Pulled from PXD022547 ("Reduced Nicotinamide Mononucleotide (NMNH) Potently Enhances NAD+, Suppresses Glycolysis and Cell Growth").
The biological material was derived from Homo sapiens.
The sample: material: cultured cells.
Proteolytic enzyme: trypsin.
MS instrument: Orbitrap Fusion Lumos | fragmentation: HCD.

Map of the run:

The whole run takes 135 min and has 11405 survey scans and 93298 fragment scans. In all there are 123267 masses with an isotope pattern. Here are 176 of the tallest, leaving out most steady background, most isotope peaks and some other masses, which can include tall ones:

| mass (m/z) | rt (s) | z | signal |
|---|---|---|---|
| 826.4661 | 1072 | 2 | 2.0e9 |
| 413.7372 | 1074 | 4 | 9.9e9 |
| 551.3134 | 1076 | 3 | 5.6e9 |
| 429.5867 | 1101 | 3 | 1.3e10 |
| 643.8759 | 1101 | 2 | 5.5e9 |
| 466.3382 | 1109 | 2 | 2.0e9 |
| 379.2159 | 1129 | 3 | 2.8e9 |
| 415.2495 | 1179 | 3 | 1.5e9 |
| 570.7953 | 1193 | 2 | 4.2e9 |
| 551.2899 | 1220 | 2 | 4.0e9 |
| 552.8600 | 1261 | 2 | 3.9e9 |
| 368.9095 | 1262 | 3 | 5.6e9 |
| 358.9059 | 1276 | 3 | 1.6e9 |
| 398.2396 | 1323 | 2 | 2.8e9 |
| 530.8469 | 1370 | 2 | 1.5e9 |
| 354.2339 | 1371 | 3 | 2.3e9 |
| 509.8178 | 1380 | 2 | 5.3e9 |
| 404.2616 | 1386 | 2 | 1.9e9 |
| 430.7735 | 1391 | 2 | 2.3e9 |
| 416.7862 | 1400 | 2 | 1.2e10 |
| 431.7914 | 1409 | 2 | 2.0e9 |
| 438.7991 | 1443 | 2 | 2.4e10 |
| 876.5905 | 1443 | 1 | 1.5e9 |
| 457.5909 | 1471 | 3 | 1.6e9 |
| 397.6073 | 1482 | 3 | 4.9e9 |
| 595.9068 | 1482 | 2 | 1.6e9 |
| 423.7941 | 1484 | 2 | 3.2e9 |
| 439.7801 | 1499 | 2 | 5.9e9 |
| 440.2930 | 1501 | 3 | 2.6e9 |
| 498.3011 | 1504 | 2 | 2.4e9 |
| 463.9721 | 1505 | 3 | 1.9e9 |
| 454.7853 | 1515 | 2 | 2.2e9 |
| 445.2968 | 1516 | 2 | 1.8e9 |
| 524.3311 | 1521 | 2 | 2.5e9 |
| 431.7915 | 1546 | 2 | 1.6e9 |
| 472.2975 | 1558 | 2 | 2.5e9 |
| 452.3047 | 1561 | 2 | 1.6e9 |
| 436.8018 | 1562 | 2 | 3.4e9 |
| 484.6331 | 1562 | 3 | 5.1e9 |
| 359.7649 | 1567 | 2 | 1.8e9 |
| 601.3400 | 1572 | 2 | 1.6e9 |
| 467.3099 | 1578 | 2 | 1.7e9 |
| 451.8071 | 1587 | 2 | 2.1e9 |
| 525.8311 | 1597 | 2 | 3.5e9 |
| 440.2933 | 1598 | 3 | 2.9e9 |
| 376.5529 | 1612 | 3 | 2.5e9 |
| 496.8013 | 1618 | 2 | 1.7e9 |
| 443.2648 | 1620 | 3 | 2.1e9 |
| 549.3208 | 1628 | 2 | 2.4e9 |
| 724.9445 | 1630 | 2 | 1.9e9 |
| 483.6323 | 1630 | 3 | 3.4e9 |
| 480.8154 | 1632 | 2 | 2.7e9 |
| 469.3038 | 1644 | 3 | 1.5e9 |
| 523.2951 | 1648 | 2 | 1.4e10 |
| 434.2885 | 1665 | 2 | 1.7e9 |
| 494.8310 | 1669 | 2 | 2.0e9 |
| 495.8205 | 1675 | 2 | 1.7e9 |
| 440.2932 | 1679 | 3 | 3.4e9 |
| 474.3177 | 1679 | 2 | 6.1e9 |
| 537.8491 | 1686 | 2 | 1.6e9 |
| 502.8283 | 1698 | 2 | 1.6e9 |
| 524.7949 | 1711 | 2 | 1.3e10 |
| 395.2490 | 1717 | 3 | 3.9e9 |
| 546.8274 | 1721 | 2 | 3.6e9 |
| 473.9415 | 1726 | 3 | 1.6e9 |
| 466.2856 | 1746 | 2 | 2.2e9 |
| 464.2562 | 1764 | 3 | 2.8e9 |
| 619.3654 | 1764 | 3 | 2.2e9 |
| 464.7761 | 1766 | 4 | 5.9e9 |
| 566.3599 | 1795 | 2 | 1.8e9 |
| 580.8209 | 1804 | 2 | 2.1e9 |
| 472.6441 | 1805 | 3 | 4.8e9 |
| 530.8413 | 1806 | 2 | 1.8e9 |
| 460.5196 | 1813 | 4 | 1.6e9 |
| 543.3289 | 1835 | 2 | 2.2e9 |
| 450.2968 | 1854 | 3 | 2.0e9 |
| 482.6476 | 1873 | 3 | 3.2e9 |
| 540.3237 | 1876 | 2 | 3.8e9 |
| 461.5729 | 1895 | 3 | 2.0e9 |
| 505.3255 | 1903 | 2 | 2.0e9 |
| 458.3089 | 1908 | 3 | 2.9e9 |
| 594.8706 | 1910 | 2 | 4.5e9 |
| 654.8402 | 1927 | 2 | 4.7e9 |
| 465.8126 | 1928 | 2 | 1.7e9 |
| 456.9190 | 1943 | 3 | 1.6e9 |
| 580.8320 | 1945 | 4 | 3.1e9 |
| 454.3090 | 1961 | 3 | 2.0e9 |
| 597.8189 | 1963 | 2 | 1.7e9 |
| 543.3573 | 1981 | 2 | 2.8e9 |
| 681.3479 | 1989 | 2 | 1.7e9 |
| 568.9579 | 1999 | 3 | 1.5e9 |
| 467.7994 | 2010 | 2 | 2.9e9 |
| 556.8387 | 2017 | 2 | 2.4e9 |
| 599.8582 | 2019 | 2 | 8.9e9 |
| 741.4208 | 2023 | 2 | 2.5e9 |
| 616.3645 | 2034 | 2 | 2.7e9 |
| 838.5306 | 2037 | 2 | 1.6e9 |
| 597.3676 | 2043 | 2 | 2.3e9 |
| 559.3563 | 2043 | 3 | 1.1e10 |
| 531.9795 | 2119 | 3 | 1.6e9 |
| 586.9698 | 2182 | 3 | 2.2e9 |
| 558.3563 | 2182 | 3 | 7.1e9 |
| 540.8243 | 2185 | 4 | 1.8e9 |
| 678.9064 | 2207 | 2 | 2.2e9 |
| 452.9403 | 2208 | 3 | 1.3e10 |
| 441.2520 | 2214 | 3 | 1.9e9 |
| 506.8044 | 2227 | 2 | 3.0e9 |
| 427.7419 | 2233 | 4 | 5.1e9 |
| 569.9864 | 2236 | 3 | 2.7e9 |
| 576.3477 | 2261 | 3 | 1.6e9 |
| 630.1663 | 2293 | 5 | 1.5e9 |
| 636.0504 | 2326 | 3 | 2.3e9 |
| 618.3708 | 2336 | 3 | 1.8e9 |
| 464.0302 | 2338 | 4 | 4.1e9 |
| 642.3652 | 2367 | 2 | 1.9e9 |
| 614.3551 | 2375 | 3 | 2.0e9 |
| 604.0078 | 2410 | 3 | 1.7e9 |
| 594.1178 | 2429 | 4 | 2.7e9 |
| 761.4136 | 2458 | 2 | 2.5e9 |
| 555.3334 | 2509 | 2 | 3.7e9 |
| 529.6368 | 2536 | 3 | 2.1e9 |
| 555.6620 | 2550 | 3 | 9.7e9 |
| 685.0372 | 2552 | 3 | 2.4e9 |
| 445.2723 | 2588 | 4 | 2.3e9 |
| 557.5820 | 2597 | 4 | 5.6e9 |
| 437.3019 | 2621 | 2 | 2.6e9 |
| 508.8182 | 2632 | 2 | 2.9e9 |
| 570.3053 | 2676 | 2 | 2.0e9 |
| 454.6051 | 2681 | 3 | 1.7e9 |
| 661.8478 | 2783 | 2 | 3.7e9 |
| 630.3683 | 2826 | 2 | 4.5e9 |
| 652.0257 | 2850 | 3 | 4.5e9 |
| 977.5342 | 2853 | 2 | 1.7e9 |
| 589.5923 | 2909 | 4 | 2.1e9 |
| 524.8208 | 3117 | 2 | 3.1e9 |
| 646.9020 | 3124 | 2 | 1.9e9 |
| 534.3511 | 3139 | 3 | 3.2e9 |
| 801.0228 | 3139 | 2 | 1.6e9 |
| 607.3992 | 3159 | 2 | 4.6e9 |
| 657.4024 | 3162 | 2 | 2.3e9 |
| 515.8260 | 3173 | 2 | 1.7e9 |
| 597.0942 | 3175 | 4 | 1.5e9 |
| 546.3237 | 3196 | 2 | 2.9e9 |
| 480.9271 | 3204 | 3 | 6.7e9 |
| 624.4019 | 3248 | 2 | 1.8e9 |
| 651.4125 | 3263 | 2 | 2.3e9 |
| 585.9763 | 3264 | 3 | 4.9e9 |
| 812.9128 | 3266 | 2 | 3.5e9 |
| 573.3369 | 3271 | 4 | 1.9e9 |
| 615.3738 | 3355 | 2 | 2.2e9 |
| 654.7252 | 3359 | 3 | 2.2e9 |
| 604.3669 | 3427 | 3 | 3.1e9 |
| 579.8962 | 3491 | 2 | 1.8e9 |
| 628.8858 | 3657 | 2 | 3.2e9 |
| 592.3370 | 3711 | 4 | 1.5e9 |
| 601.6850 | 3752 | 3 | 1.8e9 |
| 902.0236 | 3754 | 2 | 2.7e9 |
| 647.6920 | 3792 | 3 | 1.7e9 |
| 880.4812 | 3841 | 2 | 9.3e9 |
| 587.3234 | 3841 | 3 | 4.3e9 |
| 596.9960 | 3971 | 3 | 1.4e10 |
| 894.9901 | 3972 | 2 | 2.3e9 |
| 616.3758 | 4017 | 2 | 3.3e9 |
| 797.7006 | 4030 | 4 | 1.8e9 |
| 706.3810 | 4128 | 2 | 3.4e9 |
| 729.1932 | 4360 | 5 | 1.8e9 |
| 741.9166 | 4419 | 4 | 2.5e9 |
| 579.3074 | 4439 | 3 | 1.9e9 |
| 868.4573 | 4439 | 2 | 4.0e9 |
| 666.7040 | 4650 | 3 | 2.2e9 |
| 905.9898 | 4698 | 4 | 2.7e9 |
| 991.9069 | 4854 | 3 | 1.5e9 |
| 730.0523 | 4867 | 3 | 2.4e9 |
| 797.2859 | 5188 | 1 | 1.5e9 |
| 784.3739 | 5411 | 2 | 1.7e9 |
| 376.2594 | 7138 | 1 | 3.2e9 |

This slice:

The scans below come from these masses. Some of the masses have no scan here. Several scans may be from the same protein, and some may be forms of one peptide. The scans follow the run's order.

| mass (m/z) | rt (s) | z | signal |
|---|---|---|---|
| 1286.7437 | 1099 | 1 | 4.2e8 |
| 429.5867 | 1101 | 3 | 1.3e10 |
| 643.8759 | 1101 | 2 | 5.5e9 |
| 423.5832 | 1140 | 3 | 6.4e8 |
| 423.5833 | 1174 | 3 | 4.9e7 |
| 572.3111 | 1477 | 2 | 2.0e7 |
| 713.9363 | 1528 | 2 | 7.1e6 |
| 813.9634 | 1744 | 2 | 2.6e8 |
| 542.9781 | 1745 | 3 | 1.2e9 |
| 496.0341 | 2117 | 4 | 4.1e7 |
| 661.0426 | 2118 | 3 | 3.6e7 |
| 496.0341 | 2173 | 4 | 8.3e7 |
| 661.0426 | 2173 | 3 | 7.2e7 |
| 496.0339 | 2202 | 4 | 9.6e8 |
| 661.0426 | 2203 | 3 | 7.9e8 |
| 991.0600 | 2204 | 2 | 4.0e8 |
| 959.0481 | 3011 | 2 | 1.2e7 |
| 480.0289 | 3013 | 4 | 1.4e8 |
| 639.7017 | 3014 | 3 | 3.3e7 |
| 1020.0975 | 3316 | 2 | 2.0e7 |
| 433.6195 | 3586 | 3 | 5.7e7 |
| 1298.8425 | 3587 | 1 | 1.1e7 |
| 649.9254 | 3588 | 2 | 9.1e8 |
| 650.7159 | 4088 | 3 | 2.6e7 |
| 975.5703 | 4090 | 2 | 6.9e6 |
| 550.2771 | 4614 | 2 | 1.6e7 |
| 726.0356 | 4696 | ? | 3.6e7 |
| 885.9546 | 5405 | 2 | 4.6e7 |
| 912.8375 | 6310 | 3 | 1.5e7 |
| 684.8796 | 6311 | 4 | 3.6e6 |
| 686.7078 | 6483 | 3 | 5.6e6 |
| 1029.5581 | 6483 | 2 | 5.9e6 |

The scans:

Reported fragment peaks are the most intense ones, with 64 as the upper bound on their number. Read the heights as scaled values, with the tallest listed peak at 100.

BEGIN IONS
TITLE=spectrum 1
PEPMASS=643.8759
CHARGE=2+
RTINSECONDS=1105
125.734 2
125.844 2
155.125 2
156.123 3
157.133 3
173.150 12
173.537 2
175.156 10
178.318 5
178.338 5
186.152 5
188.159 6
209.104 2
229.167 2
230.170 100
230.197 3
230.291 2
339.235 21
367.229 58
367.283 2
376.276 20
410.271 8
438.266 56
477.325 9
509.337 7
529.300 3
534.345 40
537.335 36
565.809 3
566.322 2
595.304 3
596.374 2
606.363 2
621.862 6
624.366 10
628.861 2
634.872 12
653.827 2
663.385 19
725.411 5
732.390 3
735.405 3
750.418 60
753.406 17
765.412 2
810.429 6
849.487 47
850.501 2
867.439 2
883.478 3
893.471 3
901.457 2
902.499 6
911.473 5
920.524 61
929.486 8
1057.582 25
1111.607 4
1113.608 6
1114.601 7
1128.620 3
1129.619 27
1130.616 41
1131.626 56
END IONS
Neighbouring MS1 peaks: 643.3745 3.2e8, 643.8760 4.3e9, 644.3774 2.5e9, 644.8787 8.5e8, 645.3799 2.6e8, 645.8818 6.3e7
Ions assigned: 376.276 y(1), 477.325 y(2), 534.345 y(3), 663.385 y(4), 750.418 y(5), 849.487 y(6), 920.524 y(7), 367.229 b(1), 438.266 b(2), 537.335 b(3), 624.366 b(4), 753.406 b(5), 810.429 b(6), 911.473 b(7), 735.405 b(5)-H2O, 893.471 b(7)-H2O, 339.235 a(1), 410.271 a(2), 509.337 a(3), 596.374 a(4), 725.411 a(5), 883.478 a(7), 634.872 p-H2O^2+, 230.170 whole tag
Putative peptide: [+229.1629]-HAVSEGTK[+229.1629] (0.99)

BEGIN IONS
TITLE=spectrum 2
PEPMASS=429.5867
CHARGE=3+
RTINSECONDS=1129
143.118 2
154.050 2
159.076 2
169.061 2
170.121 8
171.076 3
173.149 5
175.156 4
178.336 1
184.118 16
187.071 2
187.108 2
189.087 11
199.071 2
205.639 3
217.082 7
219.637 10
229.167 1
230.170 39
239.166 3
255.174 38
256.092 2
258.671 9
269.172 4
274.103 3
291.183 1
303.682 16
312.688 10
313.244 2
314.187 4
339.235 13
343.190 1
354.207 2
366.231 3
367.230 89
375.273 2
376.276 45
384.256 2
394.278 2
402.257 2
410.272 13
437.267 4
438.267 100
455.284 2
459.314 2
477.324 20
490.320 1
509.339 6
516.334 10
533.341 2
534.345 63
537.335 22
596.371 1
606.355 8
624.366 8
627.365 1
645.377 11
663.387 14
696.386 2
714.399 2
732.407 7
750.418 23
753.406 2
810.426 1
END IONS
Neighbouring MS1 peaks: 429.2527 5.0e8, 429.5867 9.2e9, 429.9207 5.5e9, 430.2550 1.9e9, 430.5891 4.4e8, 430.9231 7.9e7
Same neutral mass as scan 1, in a different charge state and at about the same time. Shared peaks include scan 1's b(4), b(5), b(6), y(1), y(2), y(3), y(4) and y(5).
Ions assigned: 376.276 y(1), 477.324 y(2), 239.166 y(2)^2+, 534.345 y(3), 663.387 y(4), 750.418 y(5), 367.230 b(1), 184.118 b(1)^2+, 438.267 b(2), 219.637 b(2)^2+, 537.335 b(3), 269.172 b(3)^2+, 624.366 b(4), 312.688 b(4)^2+, 753.406 b(5), 810.426 b(6), 459.314 y(2)-H2O, 516.334 y(3)-H2O, 258.671 y(3)-H2O^2+, 645.377 y(4)-H2O, 732.407 y(5)-H2O, 606.355 b(4)-H2O, 303.682 b(4)-H2O^2+, 339.235 a(1), 410.272 a(2), 509.339 a(3), 596.371 a(4), 159.076 GT internal, 169.061 EG-H2O internal, 187.071 EG internal, 187.108 VS internal, 189.087 SE-CO internal, 199.071 SE-H2O internal, 217.082 SE internal, 256.092 SEG-H2O internal, 274.103 SEG internal, 230.170 whole tag
Putative peptide: [+229.1629]-HAVSEGTK[+229.1629] (0.99)

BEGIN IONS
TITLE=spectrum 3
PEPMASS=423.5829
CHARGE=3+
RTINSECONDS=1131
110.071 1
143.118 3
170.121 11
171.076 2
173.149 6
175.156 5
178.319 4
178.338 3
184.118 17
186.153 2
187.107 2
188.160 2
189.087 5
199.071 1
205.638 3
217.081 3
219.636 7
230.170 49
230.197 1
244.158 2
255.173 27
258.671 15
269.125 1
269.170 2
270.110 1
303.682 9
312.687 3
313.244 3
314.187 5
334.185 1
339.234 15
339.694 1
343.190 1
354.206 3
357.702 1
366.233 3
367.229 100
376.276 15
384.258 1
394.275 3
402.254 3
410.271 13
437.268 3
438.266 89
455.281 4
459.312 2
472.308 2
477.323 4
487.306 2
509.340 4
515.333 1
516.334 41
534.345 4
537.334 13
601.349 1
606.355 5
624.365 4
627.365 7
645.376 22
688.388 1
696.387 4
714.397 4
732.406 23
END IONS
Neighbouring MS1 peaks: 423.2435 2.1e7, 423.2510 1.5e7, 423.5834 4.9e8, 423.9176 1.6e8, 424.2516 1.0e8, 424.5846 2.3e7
Ions assigned: none made
Putative peptide: no confident match

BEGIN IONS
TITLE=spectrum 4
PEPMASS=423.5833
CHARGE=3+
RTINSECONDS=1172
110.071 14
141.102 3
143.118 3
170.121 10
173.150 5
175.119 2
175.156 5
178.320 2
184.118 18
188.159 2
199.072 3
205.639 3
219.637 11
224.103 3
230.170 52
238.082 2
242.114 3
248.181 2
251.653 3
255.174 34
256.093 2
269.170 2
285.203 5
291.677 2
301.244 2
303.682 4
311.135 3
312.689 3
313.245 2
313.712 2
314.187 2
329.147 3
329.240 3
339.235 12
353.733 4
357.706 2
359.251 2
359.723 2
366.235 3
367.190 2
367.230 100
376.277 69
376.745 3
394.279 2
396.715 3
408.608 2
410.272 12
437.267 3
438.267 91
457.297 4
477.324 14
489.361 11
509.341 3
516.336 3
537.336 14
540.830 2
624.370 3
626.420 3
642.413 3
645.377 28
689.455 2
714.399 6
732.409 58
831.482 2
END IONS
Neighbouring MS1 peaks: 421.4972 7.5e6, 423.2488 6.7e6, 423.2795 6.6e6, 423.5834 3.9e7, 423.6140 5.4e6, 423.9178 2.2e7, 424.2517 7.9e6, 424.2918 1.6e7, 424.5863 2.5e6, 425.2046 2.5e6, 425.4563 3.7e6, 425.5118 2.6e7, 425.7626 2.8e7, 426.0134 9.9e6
Relative to scan 1, this peptide measures about 18.01 Da lighter. Shared peaks include scan 1's b(1), b(2), b(3), b(4), y(1) and y(2). Moved by the same mass: that scan's y(4) to 645.377, y(5) to 732.409, y(6) to 831.482.
Ions assigned: 376.277 y(1), 477.324 y(2), 645.377 y(4), 732.409 y(5), 831.482 y(6), 367.230 b(1), 184.118 b(1)^2+, 438.267 b(2), 219.637 b(2)^2+, 537.336 b(3), 269.170 b(3)^2+, 624.370 b(4), 312.689 b(4)^2+, 396.715 b(6)^2+, 359.251 y(1)-NH3, 516.336 y(3)-H2O, 314.187 y(4)-H2O^2+, 714.399 y(5)-H2O, 357.706 y(5)-H2O^2+, 303.682 b(4)-H2O^2+, 339.235 a(1), 410.272 a(2), 509.341 a(3), 199.072 SE[-18.0106] internal, 238.082 SE[-18.0106]G-H2O internal, 256.093 SE[-18.0106]G internal, 110.071 imm. H, 230.170 whole tag
Putative peptide: [+229.1629]-HAVSE[-18.0106]GTK[+229.1629] (0.75); [+229.1629]-HAVS[-18.0106]EGTK[+229.1629] (0.10)

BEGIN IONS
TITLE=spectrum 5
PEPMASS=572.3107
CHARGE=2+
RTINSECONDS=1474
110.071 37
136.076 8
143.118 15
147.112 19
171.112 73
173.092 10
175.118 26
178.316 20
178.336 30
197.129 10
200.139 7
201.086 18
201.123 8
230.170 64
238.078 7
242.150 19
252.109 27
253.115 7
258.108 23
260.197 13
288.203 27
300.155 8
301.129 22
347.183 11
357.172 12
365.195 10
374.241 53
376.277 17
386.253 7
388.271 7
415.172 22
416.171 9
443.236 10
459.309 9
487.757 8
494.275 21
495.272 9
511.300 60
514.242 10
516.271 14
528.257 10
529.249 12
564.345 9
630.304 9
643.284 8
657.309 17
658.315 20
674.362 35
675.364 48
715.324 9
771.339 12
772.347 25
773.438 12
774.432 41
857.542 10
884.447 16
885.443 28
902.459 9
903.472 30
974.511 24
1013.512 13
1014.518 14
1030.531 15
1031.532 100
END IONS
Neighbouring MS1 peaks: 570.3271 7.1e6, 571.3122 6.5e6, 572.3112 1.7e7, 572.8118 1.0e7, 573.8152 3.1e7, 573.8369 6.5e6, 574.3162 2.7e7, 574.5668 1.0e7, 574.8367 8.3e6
Ions assigned: none made
Putative peptide: unknown

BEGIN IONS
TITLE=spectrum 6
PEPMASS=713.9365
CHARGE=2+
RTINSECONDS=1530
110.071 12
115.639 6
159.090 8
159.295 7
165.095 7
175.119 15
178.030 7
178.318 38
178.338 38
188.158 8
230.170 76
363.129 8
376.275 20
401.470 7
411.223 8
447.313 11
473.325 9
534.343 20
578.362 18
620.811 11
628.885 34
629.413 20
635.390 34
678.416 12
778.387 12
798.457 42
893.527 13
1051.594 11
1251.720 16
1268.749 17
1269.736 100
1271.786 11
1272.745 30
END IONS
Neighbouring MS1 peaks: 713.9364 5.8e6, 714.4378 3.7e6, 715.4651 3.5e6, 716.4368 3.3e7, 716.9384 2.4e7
Ions assigned: 376.275 y(1), 447.313 y(2), 534.343 y(3), 635.390 y(4), 798.457 y(5), 578.362 y(6)^2+, 628.885 y(7)^2+, 678.416 y(8)^2+, 629.413 b(4), 893.527 b(6), 1051.594 b(8), 230.170 whole tag
Putative peptide: AVTK[+229.1629]YTSAK[+229.1629] (0.99)

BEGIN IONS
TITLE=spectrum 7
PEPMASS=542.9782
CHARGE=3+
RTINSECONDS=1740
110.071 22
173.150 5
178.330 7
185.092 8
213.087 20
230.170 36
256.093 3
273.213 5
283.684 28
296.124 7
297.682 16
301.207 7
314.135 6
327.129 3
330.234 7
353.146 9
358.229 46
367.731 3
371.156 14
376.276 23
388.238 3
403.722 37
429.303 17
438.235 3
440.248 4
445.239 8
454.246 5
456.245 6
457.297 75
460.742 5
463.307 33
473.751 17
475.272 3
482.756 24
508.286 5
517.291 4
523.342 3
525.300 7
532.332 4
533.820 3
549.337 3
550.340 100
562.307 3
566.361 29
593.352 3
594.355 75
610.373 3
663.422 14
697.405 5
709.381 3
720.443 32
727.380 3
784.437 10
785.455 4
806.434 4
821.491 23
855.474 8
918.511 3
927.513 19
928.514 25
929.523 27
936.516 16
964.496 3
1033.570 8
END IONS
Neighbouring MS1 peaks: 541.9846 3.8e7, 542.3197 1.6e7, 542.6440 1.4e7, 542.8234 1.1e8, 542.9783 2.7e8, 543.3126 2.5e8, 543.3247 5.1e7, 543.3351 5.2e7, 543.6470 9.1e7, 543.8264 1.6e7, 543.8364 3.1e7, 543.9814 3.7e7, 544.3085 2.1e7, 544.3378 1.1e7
Ions assigned: 376.276 y(1), 463.307 y(2), 550.340 y(3), 663.422 y(4), 720.443 y(5), 821.491 y(6), 936.516 y(7), 1033.570 y(8), 517.291 y(8)^2+, 358.229 b(1), 457.297 b(2), 594.355 b(3), 297.682 b(3)^2+, 806.434 b(5), 403.722 b(5)^2+, 454.246 b(6)^2+, 964.496 b(7), 482.756 b(7)^2+, 532.332 y(3)-H2O, 918.511 y(7)-H2O, 508.286 y(8)-H2O^2+, 445.239 b(6)-H2O^2+, 473.751 b(7)-H2O^2+, 330.234 a(1), 429.303 a(2), 566.361 a(3), 185.092 PD-CO internal, 213.087 PD internal, 296.124 PDT-H2O internal, 314.135 PDT internal, 371.156 PDTG internal, 110.071 imm. H, 230.170 whole tag
Putative peptide: [+229.1629]-QVHPDTGISSK[+229.1629] (0.99)

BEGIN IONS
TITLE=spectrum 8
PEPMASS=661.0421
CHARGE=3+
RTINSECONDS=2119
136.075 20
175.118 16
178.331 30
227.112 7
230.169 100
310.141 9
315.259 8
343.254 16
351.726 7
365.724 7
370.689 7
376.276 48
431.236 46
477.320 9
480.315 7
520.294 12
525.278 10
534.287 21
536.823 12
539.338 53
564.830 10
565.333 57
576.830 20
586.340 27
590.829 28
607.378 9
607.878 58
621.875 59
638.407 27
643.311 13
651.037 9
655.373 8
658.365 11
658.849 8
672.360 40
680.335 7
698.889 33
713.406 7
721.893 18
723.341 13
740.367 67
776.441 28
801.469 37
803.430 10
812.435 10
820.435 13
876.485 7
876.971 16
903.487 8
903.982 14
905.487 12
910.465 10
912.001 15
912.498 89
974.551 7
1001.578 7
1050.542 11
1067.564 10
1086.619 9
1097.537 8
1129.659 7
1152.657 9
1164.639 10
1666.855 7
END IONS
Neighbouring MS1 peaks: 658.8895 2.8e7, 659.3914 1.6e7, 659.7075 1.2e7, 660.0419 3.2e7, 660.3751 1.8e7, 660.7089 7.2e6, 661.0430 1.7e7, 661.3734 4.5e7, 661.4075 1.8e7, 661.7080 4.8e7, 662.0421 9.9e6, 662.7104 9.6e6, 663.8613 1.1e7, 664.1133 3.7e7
Ions assigned: 376.276 y(1), 539.338 y(2), 638.407 y(3), 801.469 y(4), 1001.578 y(6), 1164.639 y(7), 365.724 b(4)^2+, 1067.564 b(7), 534.287 b(7)^2+, 590.829 b(8)^2+, 672.360 b(9)^2+, 721.893 b(10)^2+, 803.430 b(11)^2+, 227.112 b(2)-NH3, 713.406 b(4)-NH3, 1050.542 b(7)-NH3, 525.278 b(7)-H2O^2+, 655.373 p-NH3^3+, 136.075 imm. Y, 230.169 whole tag
Putative peptide: SRK[+229.1629]ESYSIYVYK[+229.1629] (0.99)

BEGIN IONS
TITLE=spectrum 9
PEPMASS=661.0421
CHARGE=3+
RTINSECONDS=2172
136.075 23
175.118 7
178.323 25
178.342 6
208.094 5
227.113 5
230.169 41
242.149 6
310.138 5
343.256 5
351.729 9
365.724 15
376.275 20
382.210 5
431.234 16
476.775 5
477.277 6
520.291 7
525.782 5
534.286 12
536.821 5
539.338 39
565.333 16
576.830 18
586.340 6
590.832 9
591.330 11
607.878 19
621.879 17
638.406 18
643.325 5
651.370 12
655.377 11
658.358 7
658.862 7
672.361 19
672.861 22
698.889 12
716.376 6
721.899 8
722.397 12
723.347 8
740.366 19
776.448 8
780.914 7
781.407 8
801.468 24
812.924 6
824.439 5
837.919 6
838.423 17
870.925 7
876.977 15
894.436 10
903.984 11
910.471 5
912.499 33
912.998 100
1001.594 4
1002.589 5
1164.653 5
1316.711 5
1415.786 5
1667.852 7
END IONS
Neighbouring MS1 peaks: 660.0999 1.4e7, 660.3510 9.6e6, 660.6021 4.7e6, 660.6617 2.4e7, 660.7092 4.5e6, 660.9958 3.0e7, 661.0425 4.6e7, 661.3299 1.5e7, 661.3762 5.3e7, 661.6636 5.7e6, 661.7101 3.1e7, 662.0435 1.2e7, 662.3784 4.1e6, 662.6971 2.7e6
The same precursor as scan 8. Recurring here: scan 8's b(9)^2+, b(10)^2+, y(1), y(2), y(3), y(4), y(6) and y(7).
Ions assigned: 376.275 y(1), 539.338 y(2), 638.406 y(3), 801.468 y(4), 1001.594 y(6), 1164.653 y(7), 365.724 b(4)^2+, 534.286 b(7)^2+, 590.832 b(8)^2+, 672.361 b(9)^2+, 721.899 b(10)^2+, 227.113 b(2)-NH3, 525.782 b(7)-NH3^2+, 655.377 p-NH3^3+, 136.075 imm. Y, 230.169 whole tag, 591.330 b(8)^2+ M+1, 672.861 b(9)^2+ M+1, 722.397 b(10)^2+ M+1, 1002.589 y(6) M+1
Putative peptide: SRK[+229.1629]ESYSIYVYK[+229.1629] (0.99)

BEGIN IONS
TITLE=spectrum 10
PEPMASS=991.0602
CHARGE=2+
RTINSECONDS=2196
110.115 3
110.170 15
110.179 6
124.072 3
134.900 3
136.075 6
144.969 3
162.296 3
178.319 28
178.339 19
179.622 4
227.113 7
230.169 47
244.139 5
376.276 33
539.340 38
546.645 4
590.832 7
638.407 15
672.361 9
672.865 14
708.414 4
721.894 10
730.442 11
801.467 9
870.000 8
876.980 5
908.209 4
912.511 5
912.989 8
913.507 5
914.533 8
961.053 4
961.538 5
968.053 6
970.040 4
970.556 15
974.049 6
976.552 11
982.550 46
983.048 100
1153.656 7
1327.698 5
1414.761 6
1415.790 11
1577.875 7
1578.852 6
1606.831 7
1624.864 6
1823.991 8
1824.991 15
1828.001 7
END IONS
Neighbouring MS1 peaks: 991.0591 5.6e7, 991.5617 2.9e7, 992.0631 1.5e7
Same neutral mass as scan 8, in a different charge state. Recurring here: that scan's b(8)^2+, b(9)^2+, b(10)^2+, y(1), y(2), y(3) and y(4).
Ions assigned: 376.276 y(1), 539.340 y(2), 638.407 y(3), 801.467 y(4), 244.139 b(2), 730.442 b(4), 590.832 b(8)^2+, 672.361 b(9)^2+, 721.894 b(10)^2+, 227.113 b(2)-NH3, 982.550 p-NH3^2+, 136.075 imm. Y, 230.169 whole tag, 672.865 b(9)^2+ M+1, 983.048 p-NH3^2+ M+1
Putative peptide: SRK[+229.1629]ESYSIYVYK[+229.1629] (0.99)

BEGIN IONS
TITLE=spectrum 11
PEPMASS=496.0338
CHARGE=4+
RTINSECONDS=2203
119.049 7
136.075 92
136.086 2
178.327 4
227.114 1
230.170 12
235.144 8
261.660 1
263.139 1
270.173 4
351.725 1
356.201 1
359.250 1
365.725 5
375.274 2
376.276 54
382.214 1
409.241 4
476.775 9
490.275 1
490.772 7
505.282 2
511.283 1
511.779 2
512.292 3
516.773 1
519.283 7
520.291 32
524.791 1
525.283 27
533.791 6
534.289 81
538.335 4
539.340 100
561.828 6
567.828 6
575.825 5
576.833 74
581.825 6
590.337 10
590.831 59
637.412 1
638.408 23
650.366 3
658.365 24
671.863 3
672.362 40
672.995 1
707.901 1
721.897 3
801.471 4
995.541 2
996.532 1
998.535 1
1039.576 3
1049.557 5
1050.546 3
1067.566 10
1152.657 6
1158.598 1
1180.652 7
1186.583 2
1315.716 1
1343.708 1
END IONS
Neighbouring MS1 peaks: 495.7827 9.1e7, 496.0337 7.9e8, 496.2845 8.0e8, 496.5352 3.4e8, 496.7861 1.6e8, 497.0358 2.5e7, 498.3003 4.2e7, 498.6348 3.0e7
Same neutral mass as scan 10, in a different charge state and at about the same time. Shared peaks include that scan's b(8)^2+, b(9)^2+, b(10)^2+, y(1), y(2), y(3) and y(4).
Ions assigned: 376.276 y(1), 539.340 y(2), 270.173 y(2)^2+, 638.408 y(3), 801.471 y(4), 365.725 b(4)^2+, 409.241 b(5)^2+, 490.772 b(6)^2+, 1067.566 b(7), 534.289 b(7)^2+, 1180.652 b(8), 590.831 b(8)^2+, 1343.708 b(9), 672.362 b(9)^2+, 721.897 b(10)^2+, 359.250 y(1)-NH3, 261.660 y(2)-NH3^2+, 227.114 b(2)-NH3, 1049.557 b(7)-H2O, 1050.546 b(7)-NH3, 525.283 b(7)-H2O^2+, 581.825 b(8)-H2O^2+, 1039.576 a(7), 1152.657 a(8), 1315.716 a(9), 235.144 YV-CO internal, 263.139 YV internal, 136.075 imm. Y, 230.170 whole tag
Putative peptide: SRK[+229.1629]ESYSIYVYK[+229.1629] (0.99)

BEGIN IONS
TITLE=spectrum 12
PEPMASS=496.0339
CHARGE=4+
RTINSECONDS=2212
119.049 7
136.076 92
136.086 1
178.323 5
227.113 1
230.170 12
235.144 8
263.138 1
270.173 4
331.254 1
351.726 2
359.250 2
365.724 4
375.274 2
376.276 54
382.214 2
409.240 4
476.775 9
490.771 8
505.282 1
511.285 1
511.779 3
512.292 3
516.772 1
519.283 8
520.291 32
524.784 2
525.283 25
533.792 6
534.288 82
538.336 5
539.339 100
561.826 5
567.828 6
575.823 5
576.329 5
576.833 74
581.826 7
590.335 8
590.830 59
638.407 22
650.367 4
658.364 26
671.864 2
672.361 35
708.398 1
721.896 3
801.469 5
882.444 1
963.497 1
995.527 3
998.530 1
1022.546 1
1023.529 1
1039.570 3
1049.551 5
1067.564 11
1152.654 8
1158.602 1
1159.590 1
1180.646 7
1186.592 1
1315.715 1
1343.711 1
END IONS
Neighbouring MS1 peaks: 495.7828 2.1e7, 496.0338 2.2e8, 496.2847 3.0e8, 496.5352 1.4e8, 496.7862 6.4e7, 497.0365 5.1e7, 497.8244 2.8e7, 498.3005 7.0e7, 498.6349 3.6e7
The same precursor as scan 11 and at about the same time. Recurring here: scan 11's b(9), b(9)^2+, b(10)^2+, y(1), y(2), y(2)^2+, y(3) and y(4).
Ions assigned: 376.276 y(1), 539.339 y(2), 270.173 y(2)^2+, 638.407 y(3), 801.469 y(4), 365.724 b(4)^2+, 409.240 b(5)^2+, 490.771 b(6)^2+, 1067.564 b(7), 534.288 b(7)^2+, 1180.646 b(8), 590.830 b(8)^2+, 1343.711 b(9), 672.361 b(9)^2+, 721.896 b(10)^2+, 359.250 y(1)-NH3, 227.113 b(2)-NH3, 1049.551 b(7)-H2O, 525.283 b(7)-H2O^2+, 581.826 b(8)-H2O^2+, 1039.570 a(7), 1152.654 a(8), 1315.715 a(9), 235.144 YV-CO internal, 263.138 YV internal, 136.076 imm. Y, 230.170 whole tag
Putative peptide: SRK[+229.1629]ESYSIYVYK[+229.1629] (0.99)

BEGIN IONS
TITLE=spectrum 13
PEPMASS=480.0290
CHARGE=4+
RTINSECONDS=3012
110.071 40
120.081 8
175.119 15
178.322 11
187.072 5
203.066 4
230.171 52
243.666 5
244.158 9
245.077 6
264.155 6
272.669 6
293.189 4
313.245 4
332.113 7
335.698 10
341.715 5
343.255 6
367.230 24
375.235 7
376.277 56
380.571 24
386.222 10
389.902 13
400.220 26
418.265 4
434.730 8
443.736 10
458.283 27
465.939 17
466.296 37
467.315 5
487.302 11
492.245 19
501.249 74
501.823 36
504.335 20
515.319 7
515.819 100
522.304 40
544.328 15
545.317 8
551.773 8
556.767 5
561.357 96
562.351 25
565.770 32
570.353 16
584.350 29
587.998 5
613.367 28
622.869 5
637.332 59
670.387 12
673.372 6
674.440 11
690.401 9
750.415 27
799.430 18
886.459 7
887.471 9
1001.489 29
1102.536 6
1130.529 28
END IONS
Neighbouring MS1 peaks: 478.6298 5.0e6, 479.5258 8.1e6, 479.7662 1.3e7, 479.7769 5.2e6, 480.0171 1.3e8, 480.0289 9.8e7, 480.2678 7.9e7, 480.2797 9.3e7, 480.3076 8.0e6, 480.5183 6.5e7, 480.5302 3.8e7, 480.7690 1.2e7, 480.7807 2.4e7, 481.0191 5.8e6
Ions assigned: 175.119 y(1), 375.235 y(3), 522.304 y(4), 637.332 y(5), 750.415 y(6), 887.471 y(7), 622.869 y(8)^2+, 343.255 b(1), 458.283 b(2), 545.317 b(3), 673.372 b(4), 515.819 b(5)^2+, 584.350 b(6)^2+, 389.902 b(6)^3+, 465.939 b(8)^3+, 110.071 imm. H, 120.081 imm. F, 230.171 whole tag
Putative peptide: [+229.1629]-LDSQK[+229.1629]HIDFSLR (0.99)

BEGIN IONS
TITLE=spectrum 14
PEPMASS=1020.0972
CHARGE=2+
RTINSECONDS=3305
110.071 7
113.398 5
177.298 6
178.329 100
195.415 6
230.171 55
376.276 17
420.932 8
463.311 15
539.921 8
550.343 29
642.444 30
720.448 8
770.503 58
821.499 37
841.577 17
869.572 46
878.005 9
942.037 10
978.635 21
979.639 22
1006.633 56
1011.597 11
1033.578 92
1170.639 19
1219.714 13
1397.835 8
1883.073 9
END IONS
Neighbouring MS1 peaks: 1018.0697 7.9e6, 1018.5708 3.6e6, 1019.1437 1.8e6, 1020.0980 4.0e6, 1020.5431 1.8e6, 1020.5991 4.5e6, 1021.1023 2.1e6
Relative to scan 7, this peptide measures about 412.27 Da heavier. Shared peaks include that scan's y(1), y(2), y(3), y(5), y(6) and y(8). Shifted by that mass: that scan's b(1) to 770.503 (b(4) here), b(2) to 869.572 (b(5) here), b(3) to 1006.633 (b(6) here).
Ions assigned: 376.276 y(1), 463.311 y(2), 550.343 y(3), 720.448 y(5), 821.499 y(6), 1033.578 y(8), 1170.639 y(9), 642.444 b(3), 770.503 b(4), 869.572 b(5), 1006.633 b(6), 841.577 a(5), 978.635 a(6), 1011.597 p-NH3^2+, 110.071 imm. H, 230.171 whole tag, 979.639 a(6) M+1
Putative peptide: [+229.1629]-VLK[+72.0211]QVHPDTGISSK[+229.1629] (0.75)

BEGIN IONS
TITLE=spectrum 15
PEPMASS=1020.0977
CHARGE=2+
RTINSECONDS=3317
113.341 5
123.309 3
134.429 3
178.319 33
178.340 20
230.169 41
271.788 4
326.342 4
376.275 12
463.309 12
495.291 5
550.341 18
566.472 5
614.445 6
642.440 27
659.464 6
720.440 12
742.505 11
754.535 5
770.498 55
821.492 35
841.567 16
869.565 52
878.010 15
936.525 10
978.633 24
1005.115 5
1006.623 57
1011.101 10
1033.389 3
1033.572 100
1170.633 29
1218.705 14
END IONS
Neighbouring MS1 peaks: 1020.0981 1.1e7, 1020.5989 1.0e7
Relative to scan 7, the neutral mass is about 412.27 Da heavier. Recurring here: that scan's y(1), y(2), y(3), y(5), y(6), y(7) and y(8). Moved by the same mass: that scan's b(1) to 770.498 (b(4) here), b(2) to 869.565 (b(5) here), b(3) to 1006.623 (b(6) here), b(5) to 1218.705 (b(8) here).
Ions assigned: 376.275 y(1), 463.309 y(2), 550.341 y(3), 720.440 y(5), 821.492 y(6), 936.525 y(7), 1033.572 y(8), 1170.633 y(9), 642.440 b(3), 770.498 b(4), 869.565 b(5), 1006.623 b(6), 1218.705 b(8), 614.445 a(3), 742.505 a(4), 841.567 a(5), 978.633 a(6), 1011.101 p-H2O^2+, 230.169 whole tag
Putative peptide: [+229.1629]-VLK[+72.0211]QVHPDTGISSK[+229.1629] (0.75)

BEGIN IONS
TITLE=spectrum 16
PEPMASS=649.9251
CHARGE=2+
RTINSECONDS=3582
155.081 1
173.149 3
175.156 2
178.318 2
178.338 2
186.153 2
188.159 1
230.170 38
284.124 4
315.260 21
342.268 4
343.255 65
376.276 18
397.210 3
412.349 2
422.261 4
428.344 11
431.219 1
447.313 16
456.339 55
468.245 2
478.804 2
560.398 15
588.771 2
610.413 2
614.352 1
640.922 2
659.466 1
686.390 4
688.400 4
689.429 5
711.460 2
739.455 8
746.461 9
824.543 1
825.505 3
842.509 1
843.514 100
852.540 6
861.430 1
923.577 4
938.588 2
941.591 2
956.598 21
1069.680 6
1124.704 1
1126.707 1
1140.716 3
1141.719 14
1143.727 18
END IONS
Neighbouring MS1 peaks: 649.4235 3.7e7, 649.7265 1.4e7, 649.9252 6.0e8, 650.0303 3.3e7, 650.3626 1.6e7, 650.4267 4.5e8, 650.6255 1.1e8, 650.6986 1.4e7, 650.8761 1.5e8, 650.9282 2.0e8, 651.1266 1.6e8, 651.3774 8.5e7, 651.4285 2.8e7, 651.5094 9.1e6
Ions assigned: 376.276 y(1), 447.313 y(2), 560.398 y(3), 746.461 y(5), 843.514 y(6), 422.261 y(6)^2+, 956.598 y(7), 478.804 y(7)^2+, 343.255 b(1), 456.339 b(2), 610.413 b(4), 739.455 b(5), 852.540 b(6), 923.577 b(7), 825.505 y(6)-H2O, 938.588 y(7)-H2O, 315.260 a(1), 428.344 a(2), 711.460 a(5), 824.543 a(6), 640.922 p-H2O^2+, 155.081 PG internal, 284.124 PGE internal, 397.210 LPGE internal, 468.245 PGELA internal, 230.170 whole tag
Putative peptide: [+229.1629]-LLPGELAK[+229.1629] (0.99)

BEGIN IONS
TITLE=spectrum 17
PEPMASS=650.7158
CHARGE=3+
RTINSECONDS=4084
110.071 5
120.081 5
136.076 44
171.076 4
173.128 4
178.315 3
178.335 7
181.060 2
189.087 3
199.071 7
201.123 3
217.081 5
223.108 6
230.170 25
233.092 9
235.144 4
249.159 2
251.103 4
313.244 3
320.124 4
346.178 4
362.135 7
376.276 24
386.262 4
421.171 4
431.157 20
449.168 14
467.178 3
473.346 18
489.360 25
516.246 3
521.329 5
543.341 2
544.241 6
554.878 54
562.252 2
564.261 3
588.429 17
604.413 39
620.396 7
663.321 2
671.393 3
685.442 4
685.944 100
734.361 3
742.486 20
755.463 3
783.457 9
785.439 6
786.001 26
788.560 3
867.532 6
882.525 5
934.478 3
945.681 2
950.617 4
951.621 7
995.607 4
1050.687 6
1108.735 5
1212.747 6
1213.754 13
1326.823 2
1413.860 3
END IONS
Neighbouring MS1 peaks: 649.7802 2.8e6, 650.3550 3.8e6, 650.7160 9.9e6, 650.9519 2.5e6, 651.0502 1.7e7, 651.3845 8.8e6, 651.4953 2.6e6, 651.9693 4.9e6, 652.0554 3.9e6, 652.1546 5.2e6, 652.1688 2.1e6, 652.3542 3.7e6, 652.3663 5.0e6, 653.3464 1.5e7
Ions assigned: 376.276 y(1), 489.360 y(2), 588.429 y(3), 945.681 y(4), 473.346 y(4)^2+, 554.878 y(5)^2+, 604.413 y(6)^2+, 685.944 y(7)^2+, 742.486 y(8)^2+, 786.001 y(9)^2+, 867.532 y(10)^2+, 217.081 b(2), 467.178 b(4), 199.071 b(2)-H2O, 362.135 b(3)-H2O, 449.168 b(4)-H2O, 562.252 b(5)-H2O, 189.087 a(2), 173.128 SI-CO internal, 201.123 SI internal, 223.108 SY-CO internal, 233.092 SY-H2O internal, 251.103 SY internal, 521.329 YK[+229.1629] internal, 620.396 VYK[+229.1629] internal, 783.457 YVYK[+229.1629] internal, 136.076 imm. Y, 230.170 whole tag
Putative peptide: ESYSIYVYK[+229.1629]VLK[+229.1629] (0.99)

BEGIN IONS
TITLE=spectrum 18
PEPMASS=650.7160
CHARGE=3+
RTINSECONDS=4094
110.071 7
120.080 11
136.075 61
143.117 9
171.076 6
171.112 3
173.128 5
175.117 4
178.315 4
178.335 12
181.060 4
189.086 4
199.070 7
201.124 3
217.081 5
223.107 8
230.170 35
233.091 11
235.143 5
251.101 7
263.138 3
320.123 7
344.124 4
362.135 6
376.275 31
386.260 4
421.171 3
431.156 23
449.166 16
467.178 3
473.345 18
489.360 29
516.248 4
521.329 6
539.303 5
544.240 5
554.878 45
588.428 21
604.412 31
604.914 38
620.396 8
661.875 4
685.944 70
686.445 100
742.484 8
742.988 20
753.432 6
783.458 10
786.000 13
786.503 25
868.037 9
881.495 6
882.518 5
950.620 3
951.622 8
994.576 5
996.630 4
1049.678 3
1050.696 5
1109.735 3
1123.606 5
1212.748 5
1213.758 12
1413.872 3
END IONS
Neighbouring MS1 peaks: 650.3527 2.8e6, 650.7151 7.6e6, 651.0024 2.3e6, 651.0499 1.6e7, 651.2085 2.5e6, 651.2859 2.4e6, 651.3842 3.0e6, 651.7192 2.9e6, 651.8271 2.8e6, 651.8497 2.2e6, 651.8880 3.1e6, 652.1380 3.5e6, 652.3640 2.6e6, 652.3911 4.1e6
The same precursor as scan 17 and at about the same time. Shared peaks include that scan's y(2), y(3), y(4)^2+, y(5)^2+, y(6)^2+, y(7)^2+, y(8)^2+ and y(9)^2+.
Ions assigned: 376.275 y(1), 489.360 y(2), 588.428 y(3), 473.345 y(4)^2+, 554.878 y(5)^2+, 604.412 y(6)^2+, 685.944 y(7)^2+, 742.484 y(8)^2+, 786.000 y(9)^2+, 217.081 b(2), 467.178 b(4), 199.070 b(2)-H2O, 362.135 b(3)-H2O, 449.166 b(4)-H2O, 189.086 a(2), 173.128 SI-CO internal, 201.124 SI internal, 223.107 SY-CO internal, 233.091 SY-H2O internal, 235.143 YV-CO internal, 251.101 SY internal, 263.138 YV internal, 521.329 YK[+229.1629] internal, 620.396 VYK[+229.1629] internal, 783.458 YVYK[+229.1629] internal, 136.075 imm. Y, 230.170 whole tag, 604.914 y(6)^2+ M+1, 686.445 y(7)^2+ M+1
Putative peptide: ESYSIYVYK[+229.1629]VLK[+229.1629] (0.99)

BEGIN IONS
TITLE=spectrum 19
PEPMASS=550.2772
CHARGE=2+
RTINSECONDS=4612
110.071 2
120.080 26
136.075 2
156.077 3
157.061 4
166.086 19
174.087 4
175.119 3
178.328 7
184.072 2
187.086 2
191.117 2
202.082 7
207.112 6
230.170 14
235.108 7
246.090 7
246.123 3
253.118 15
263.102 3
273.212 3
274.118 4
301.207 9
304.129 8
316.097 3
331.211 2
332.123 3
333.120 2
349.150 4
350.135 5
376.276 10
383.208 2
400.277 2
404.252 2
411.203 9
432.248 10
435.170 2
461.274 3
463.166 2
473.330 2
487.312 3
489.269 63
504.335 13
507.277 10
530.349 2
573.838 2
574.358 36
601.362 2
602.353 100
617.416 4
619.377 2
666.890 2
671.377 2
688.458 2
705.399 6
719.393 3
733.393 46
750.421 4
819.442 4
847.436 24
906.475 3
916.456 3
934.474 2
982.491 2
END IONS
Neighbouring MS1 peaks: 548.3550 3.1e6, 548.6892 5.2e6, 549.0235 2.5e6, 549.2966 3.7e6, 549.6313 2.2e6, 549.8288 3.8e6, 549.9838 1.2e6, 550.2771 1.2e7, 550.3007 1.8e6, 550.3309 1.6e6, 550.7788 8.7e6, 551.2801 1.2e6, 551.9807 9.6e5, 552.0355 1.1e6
Ions assigned: 166.086 y(1), 253.118 y(2), 301.207 b(1), 432.248 b(2), 489.269 b(3), 602.353 b(4), 733.393 b(5), 847.436 b(6), 934.474 b(7), 235.108 y(2)-H2O, 349.150 y(3)-H2O, 350.135 y(3)-NH3, 916.456 b(7)-H2O, 273.212 a(1), 404.252 a(2), 461.274 a(3), 574.358 a(4), 705.399 a(5), 819.442 a(6), 906.475 a(7), 174.087 NS-CO internal, 184.072 NS-H2O internal, 202.082 NS internal, 246.090 MN internal, 333.120 MNS internal, 120.080 imm. F, 230.170 whole tag
Putative peptide: [+229.1629]-AMGIMNSF (0.99)

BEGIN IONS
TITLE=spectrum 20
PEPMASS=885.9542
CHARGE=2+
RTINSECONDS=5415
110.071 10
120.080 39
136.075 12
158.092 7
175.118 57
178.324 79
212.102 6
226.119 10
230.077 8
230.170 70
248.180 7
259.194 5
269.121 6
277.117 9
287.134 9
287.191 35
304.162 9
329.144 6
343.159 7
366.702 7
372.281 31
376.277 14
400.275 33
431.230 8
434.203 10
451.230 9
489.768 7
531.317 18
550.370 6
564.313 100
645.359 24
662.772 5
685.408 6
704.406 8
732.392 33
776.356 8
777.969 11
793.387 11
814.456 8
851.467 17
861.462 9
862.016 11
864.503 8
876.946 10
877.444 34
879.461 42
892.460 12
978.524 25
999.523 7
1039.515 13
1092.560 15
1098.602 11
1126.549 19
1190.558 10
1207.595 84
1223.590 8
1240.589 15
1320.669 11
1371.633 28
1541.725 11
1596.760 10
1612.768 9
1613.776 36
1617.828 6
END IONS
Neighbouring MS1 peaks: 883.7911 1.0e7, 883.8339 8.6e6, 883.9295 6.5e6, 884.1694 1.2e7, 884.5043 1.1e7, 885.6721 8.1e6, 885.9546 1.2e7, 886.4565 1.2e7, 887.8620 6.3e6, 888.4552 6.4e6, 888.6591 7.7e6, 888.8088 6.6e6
Ions assigned: 175.118 y(1), 304.162 y(2), 451.230 y(3), 564.313 y(4), 793.387 y(6), 892.460 y(7), 1039.515 y(8), 1126.549 y(9), 1240.589 y(10), 1371.633 y(11), 287.191 b(1), 400.275 b(2), 531.317 b(3), 645.359 b(4), 732.392 b(5), 879.461 b(6), 978.524 b(7), 1092.560 b(8), 1207.595 b(9), 1320.669 b(10), 158.092 y(1)-NH3, 287.134 y(2)-NH3, 434.203 y(3)-NH3, 776.356 y(6)-NH3, 1190.558 b(9)-NH3, 259.194 a(1), 372.281 a(2), 851.467 a(6), 876.946 p-H2O^2+, 877.444 p-NH3^2+, 230.077 ND internal, 277.117 FE internal, 329.144 VND internal, 343.159 NDI internal, 120.080 imm. F, 230.170 whole tag
Putative peptide: [+229.1629]-GIMNSFVNDIFER (0.99)

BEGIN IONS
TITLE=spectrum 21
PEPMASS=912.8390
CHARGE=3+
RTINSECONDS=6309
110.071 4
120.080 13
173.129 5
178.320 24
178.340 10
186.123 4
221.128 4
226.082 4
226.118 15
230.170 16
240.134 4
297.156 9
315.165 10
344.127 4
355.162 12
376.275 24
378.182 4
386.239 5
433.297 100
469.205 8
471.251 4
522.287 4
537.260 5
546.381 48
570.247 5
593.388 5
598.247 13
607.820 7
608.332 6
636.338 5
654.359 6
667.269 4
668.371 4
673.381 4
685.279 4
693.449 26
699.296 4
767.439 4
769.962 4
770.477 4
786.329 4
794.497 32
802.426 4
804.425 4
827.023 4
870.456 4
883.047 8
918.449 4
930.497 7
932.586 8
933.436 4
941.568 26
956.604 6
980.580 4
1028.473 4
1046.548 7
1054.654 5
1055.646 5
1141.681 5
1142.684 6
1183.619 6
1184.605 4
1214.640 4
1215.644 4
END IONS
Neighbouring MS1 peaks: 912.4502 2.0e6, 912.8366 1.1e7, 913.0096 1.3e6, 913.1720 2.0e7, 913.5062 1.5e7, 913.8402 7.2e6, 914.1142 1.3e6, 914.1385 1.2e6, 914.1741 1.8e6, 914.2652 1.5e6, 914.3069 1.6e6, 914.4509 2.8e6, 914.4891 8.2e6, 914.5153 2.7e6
Ions assigned: 376.275 y(1), 433.297 y(2), 546.381 y(3), 693.449 y(4), 794.497 y(5), 941.568 y(6), 1054.654 y(7), 1141.681 y(8), 315.165 b(3), 471.251 b(5), 297.156 b(3)-H2O, 980.580 b(10)-H2O, 173.129 a(2), 226.118 PQ internal, 355.162 PQE internal, 469.205 PQEN internal, 598.247 PQENE internal, 685.279 PQENES internal, 120.080 imm. F, 230.170 whole tag, 1142.684 y(8) M+1
Putative peptide: VTNVGSLLLTPQENESLFTFLGK[+229.1629] (0.90)

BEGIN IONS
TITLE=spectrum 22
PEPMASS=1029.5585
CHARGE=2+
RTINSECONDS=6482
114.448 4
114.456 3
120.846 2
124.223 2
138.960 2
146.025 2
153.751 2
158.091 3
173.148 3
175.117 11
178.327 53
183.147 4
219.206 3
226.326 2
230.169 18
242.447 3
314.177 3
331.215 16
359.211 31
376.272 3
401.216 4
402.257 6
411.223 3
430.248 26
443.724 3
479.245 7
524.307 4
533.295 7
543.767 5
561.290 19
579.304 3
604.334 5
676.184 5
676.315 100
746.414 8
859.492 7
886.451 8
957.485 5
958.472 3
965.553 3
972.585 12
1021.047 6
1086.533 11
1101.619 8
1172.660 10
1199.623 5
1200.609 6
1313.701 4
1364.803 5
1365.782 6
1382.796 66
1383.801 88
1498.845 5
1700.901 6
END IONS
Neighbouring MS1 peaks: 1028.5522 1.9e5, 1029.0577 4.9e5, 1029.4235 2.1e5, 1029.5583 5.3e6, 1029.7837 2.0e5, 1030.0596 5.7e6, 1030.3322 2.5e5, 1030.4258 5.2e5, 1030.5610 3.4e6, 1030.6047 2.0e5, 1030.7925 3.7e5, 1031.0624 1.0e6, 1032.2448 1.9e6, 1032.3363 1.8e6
Ions assigned: 175.117 y(1), 746.414 y(7), 859.492 y(8), 972.585 y(9), 1101.619 y(10), 1172.660 y(11), 1382.796 y(13), 359.211 b(1), 430.248 b(2), 561.290 b(3), 676.315 b(4), 886.451 b(6), 957.485 b(7), 1086.533 b(8), 1199.623 b(9), 158.091 y(1)-NH3, 314.177 y(3)-NH3, 401.216 y(4)-NH3, 1364.803 y(13)-H2O, 1365.782 y(13)-NH3, 402.257 a(2), 533.295 a(3), 1021.047 p-NH3^2+, 411.223 PIAE internal, 524.307 PIAEL internal, 230.169 whole tag, 1383.801 y(13) M+1
Putative peptide: [+229.1629]-EAMDPIAELLSQLSGVR (0.99)

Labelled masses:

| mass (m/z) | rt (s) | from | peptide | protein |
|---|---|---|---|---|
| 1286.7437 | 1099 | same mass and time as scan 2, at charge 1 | [+229.1629]-HAVSEGTK[+229.1629] | H2BC11 (or a close relative) |
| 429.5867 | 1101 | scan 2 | [+229.1629]-HAVSEGTK[+229.1629] | H2BC11 (or a close relative) |
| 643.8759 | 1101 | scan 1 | [+229.1629]-HAVSEGTK[+229.1629] | H2BC11 (or a close relative) |
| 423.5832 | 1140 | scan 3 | unassigned | - |
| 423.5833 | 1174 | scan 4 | [+229.1629]-HAVSE[-18.0106]GTK[+229.1629] (site uncertain) | H2BC11 (or a close relative) |
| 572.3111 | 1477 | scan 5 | unassigned | - |
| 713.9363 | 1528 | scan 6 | AVTK[+229.1629]YTSAK[+229.1629] | H2BC11 (or a close relative) |
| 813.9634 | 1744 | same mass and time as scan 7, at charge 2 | [+229.1629]-QVHPDTGISSK[+229.1629] | H2BC11 (or a close relative) |
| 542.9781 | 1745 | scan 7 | [+229.1629]-QVHPDTGISSK[+229.1629] | H2BC11 (or a close relative) |
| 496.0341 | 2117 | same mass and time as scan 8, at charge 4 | SRK[+229.1629]ESYSIYVYK[+229.1629] | H2BC11 (or a close relative) |
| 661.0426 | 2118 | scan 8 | SRK[+229.1629]ESYSIYVYK[+229.1629] | H2BC11 (or a close relative) |
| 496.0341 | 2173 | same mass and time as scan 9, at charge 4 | SRK[+229.1629]ESYSIYVYK[+229.1629] | H2BC11 (or a close relative) |
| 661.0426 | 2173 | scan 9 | SRK[+229.1629]ESYSIYVYK[+229.1629] | H2BC11 (or a close relative) |
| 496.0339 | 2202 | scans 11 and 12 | SRK[+229.1629]ESYSIYVYK[+229.1629] | H2BC11 (or a close relative) |
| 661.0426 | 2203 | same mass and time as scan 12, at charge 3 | SRK[+229.1629]ESYSIYVYK[+229.1629] | H2BC11 (or a close relative) |
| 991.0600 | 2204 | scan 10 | SRK[+229.1629]ESYSIYVYK[+229.1629] | H2BC11 (or a close relative) |
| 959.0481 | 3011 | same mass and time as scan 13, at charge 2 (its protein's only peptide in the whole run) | [+229.1629]-LDSQK[+229.1629]HIDFSLR | RPS9 (rests on one peptide) |
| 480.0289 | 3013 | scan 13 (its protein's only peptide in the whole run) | [+229.1629]-LDSQK[+229.1629]HIDFSLR | RPS9 (rests on one peptide) |
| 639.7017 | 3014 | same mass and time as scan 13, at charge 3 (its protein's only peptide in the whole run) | [+229.1629]-LDSQK[+229.1629]HIDFSLR | RPS9 (rests on one peptide) |
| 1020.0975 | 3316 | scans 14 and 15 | [+229.1629]-VLK[+72.0211]QVHPDTGISSK[+229.1629] (uncertain) | H2BC11 (or a close relative), if the peptide is right |
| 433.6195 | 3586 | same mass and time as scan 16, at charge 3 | [+229.1629]-LLPGELAK[+229.1629] | H2BC11 (or a close relative) |
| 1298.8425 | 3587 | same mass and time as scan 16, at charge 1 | [+229.1629]-LLPGELAK[+229.1629] | H2BC11 (or a close relative) |
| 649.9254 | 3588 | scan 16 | [+229.1629]-LLPGELAK[+229.1629] | H2BC11 (or a close relative) |
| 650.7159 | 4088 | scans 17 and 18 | ESYSIYVYK[+229.1629]VLK[+229.1629] | H2BC11 (or a close relative) |
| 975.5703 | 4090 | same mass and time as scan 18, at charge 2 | ESYSIYVYK[+229.1629]VLK[+229.1629] | H2BC11 (or a close relative) |
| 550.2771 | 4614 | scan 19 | [+229.1629]-AMGIMNSF | H2BC11 (or a close relative) |
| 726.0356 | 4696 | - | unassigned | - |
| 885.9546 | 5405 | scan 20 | [+229.1629]-GIMNSFVNDIFER | H2BC11 (or a close relative) |
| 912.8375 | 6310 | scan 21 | VTNVGSLLLTPQENESLFTFLGK[+229.1629] | WASL |
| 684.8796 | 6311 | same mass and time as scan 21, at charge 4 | VTNVGSLLLTPQENESLFTFLGK[+229.1629] | WASL |
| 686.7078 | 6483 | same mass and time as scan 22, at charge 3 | [+229.1629]-EAMDPIAELLSQLSGVR | KCMF1 |
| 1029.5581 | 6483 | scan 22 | [+229.1629]-EAMDPIAELLSQLSGVR | KCMF1 |

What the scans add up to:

- Scans 1, 2, 4, 6, 7, 8, 9, 10, 11, 12, 16, 17, 18, 19 and 20: 8 peptides of Histone H2B type 1-J (H2BC11, P06899). These scans cover residues 33-73 and 102-126 of its 126 residues. Each could also come from a close relative. Scans 14 and 15 may belong here too.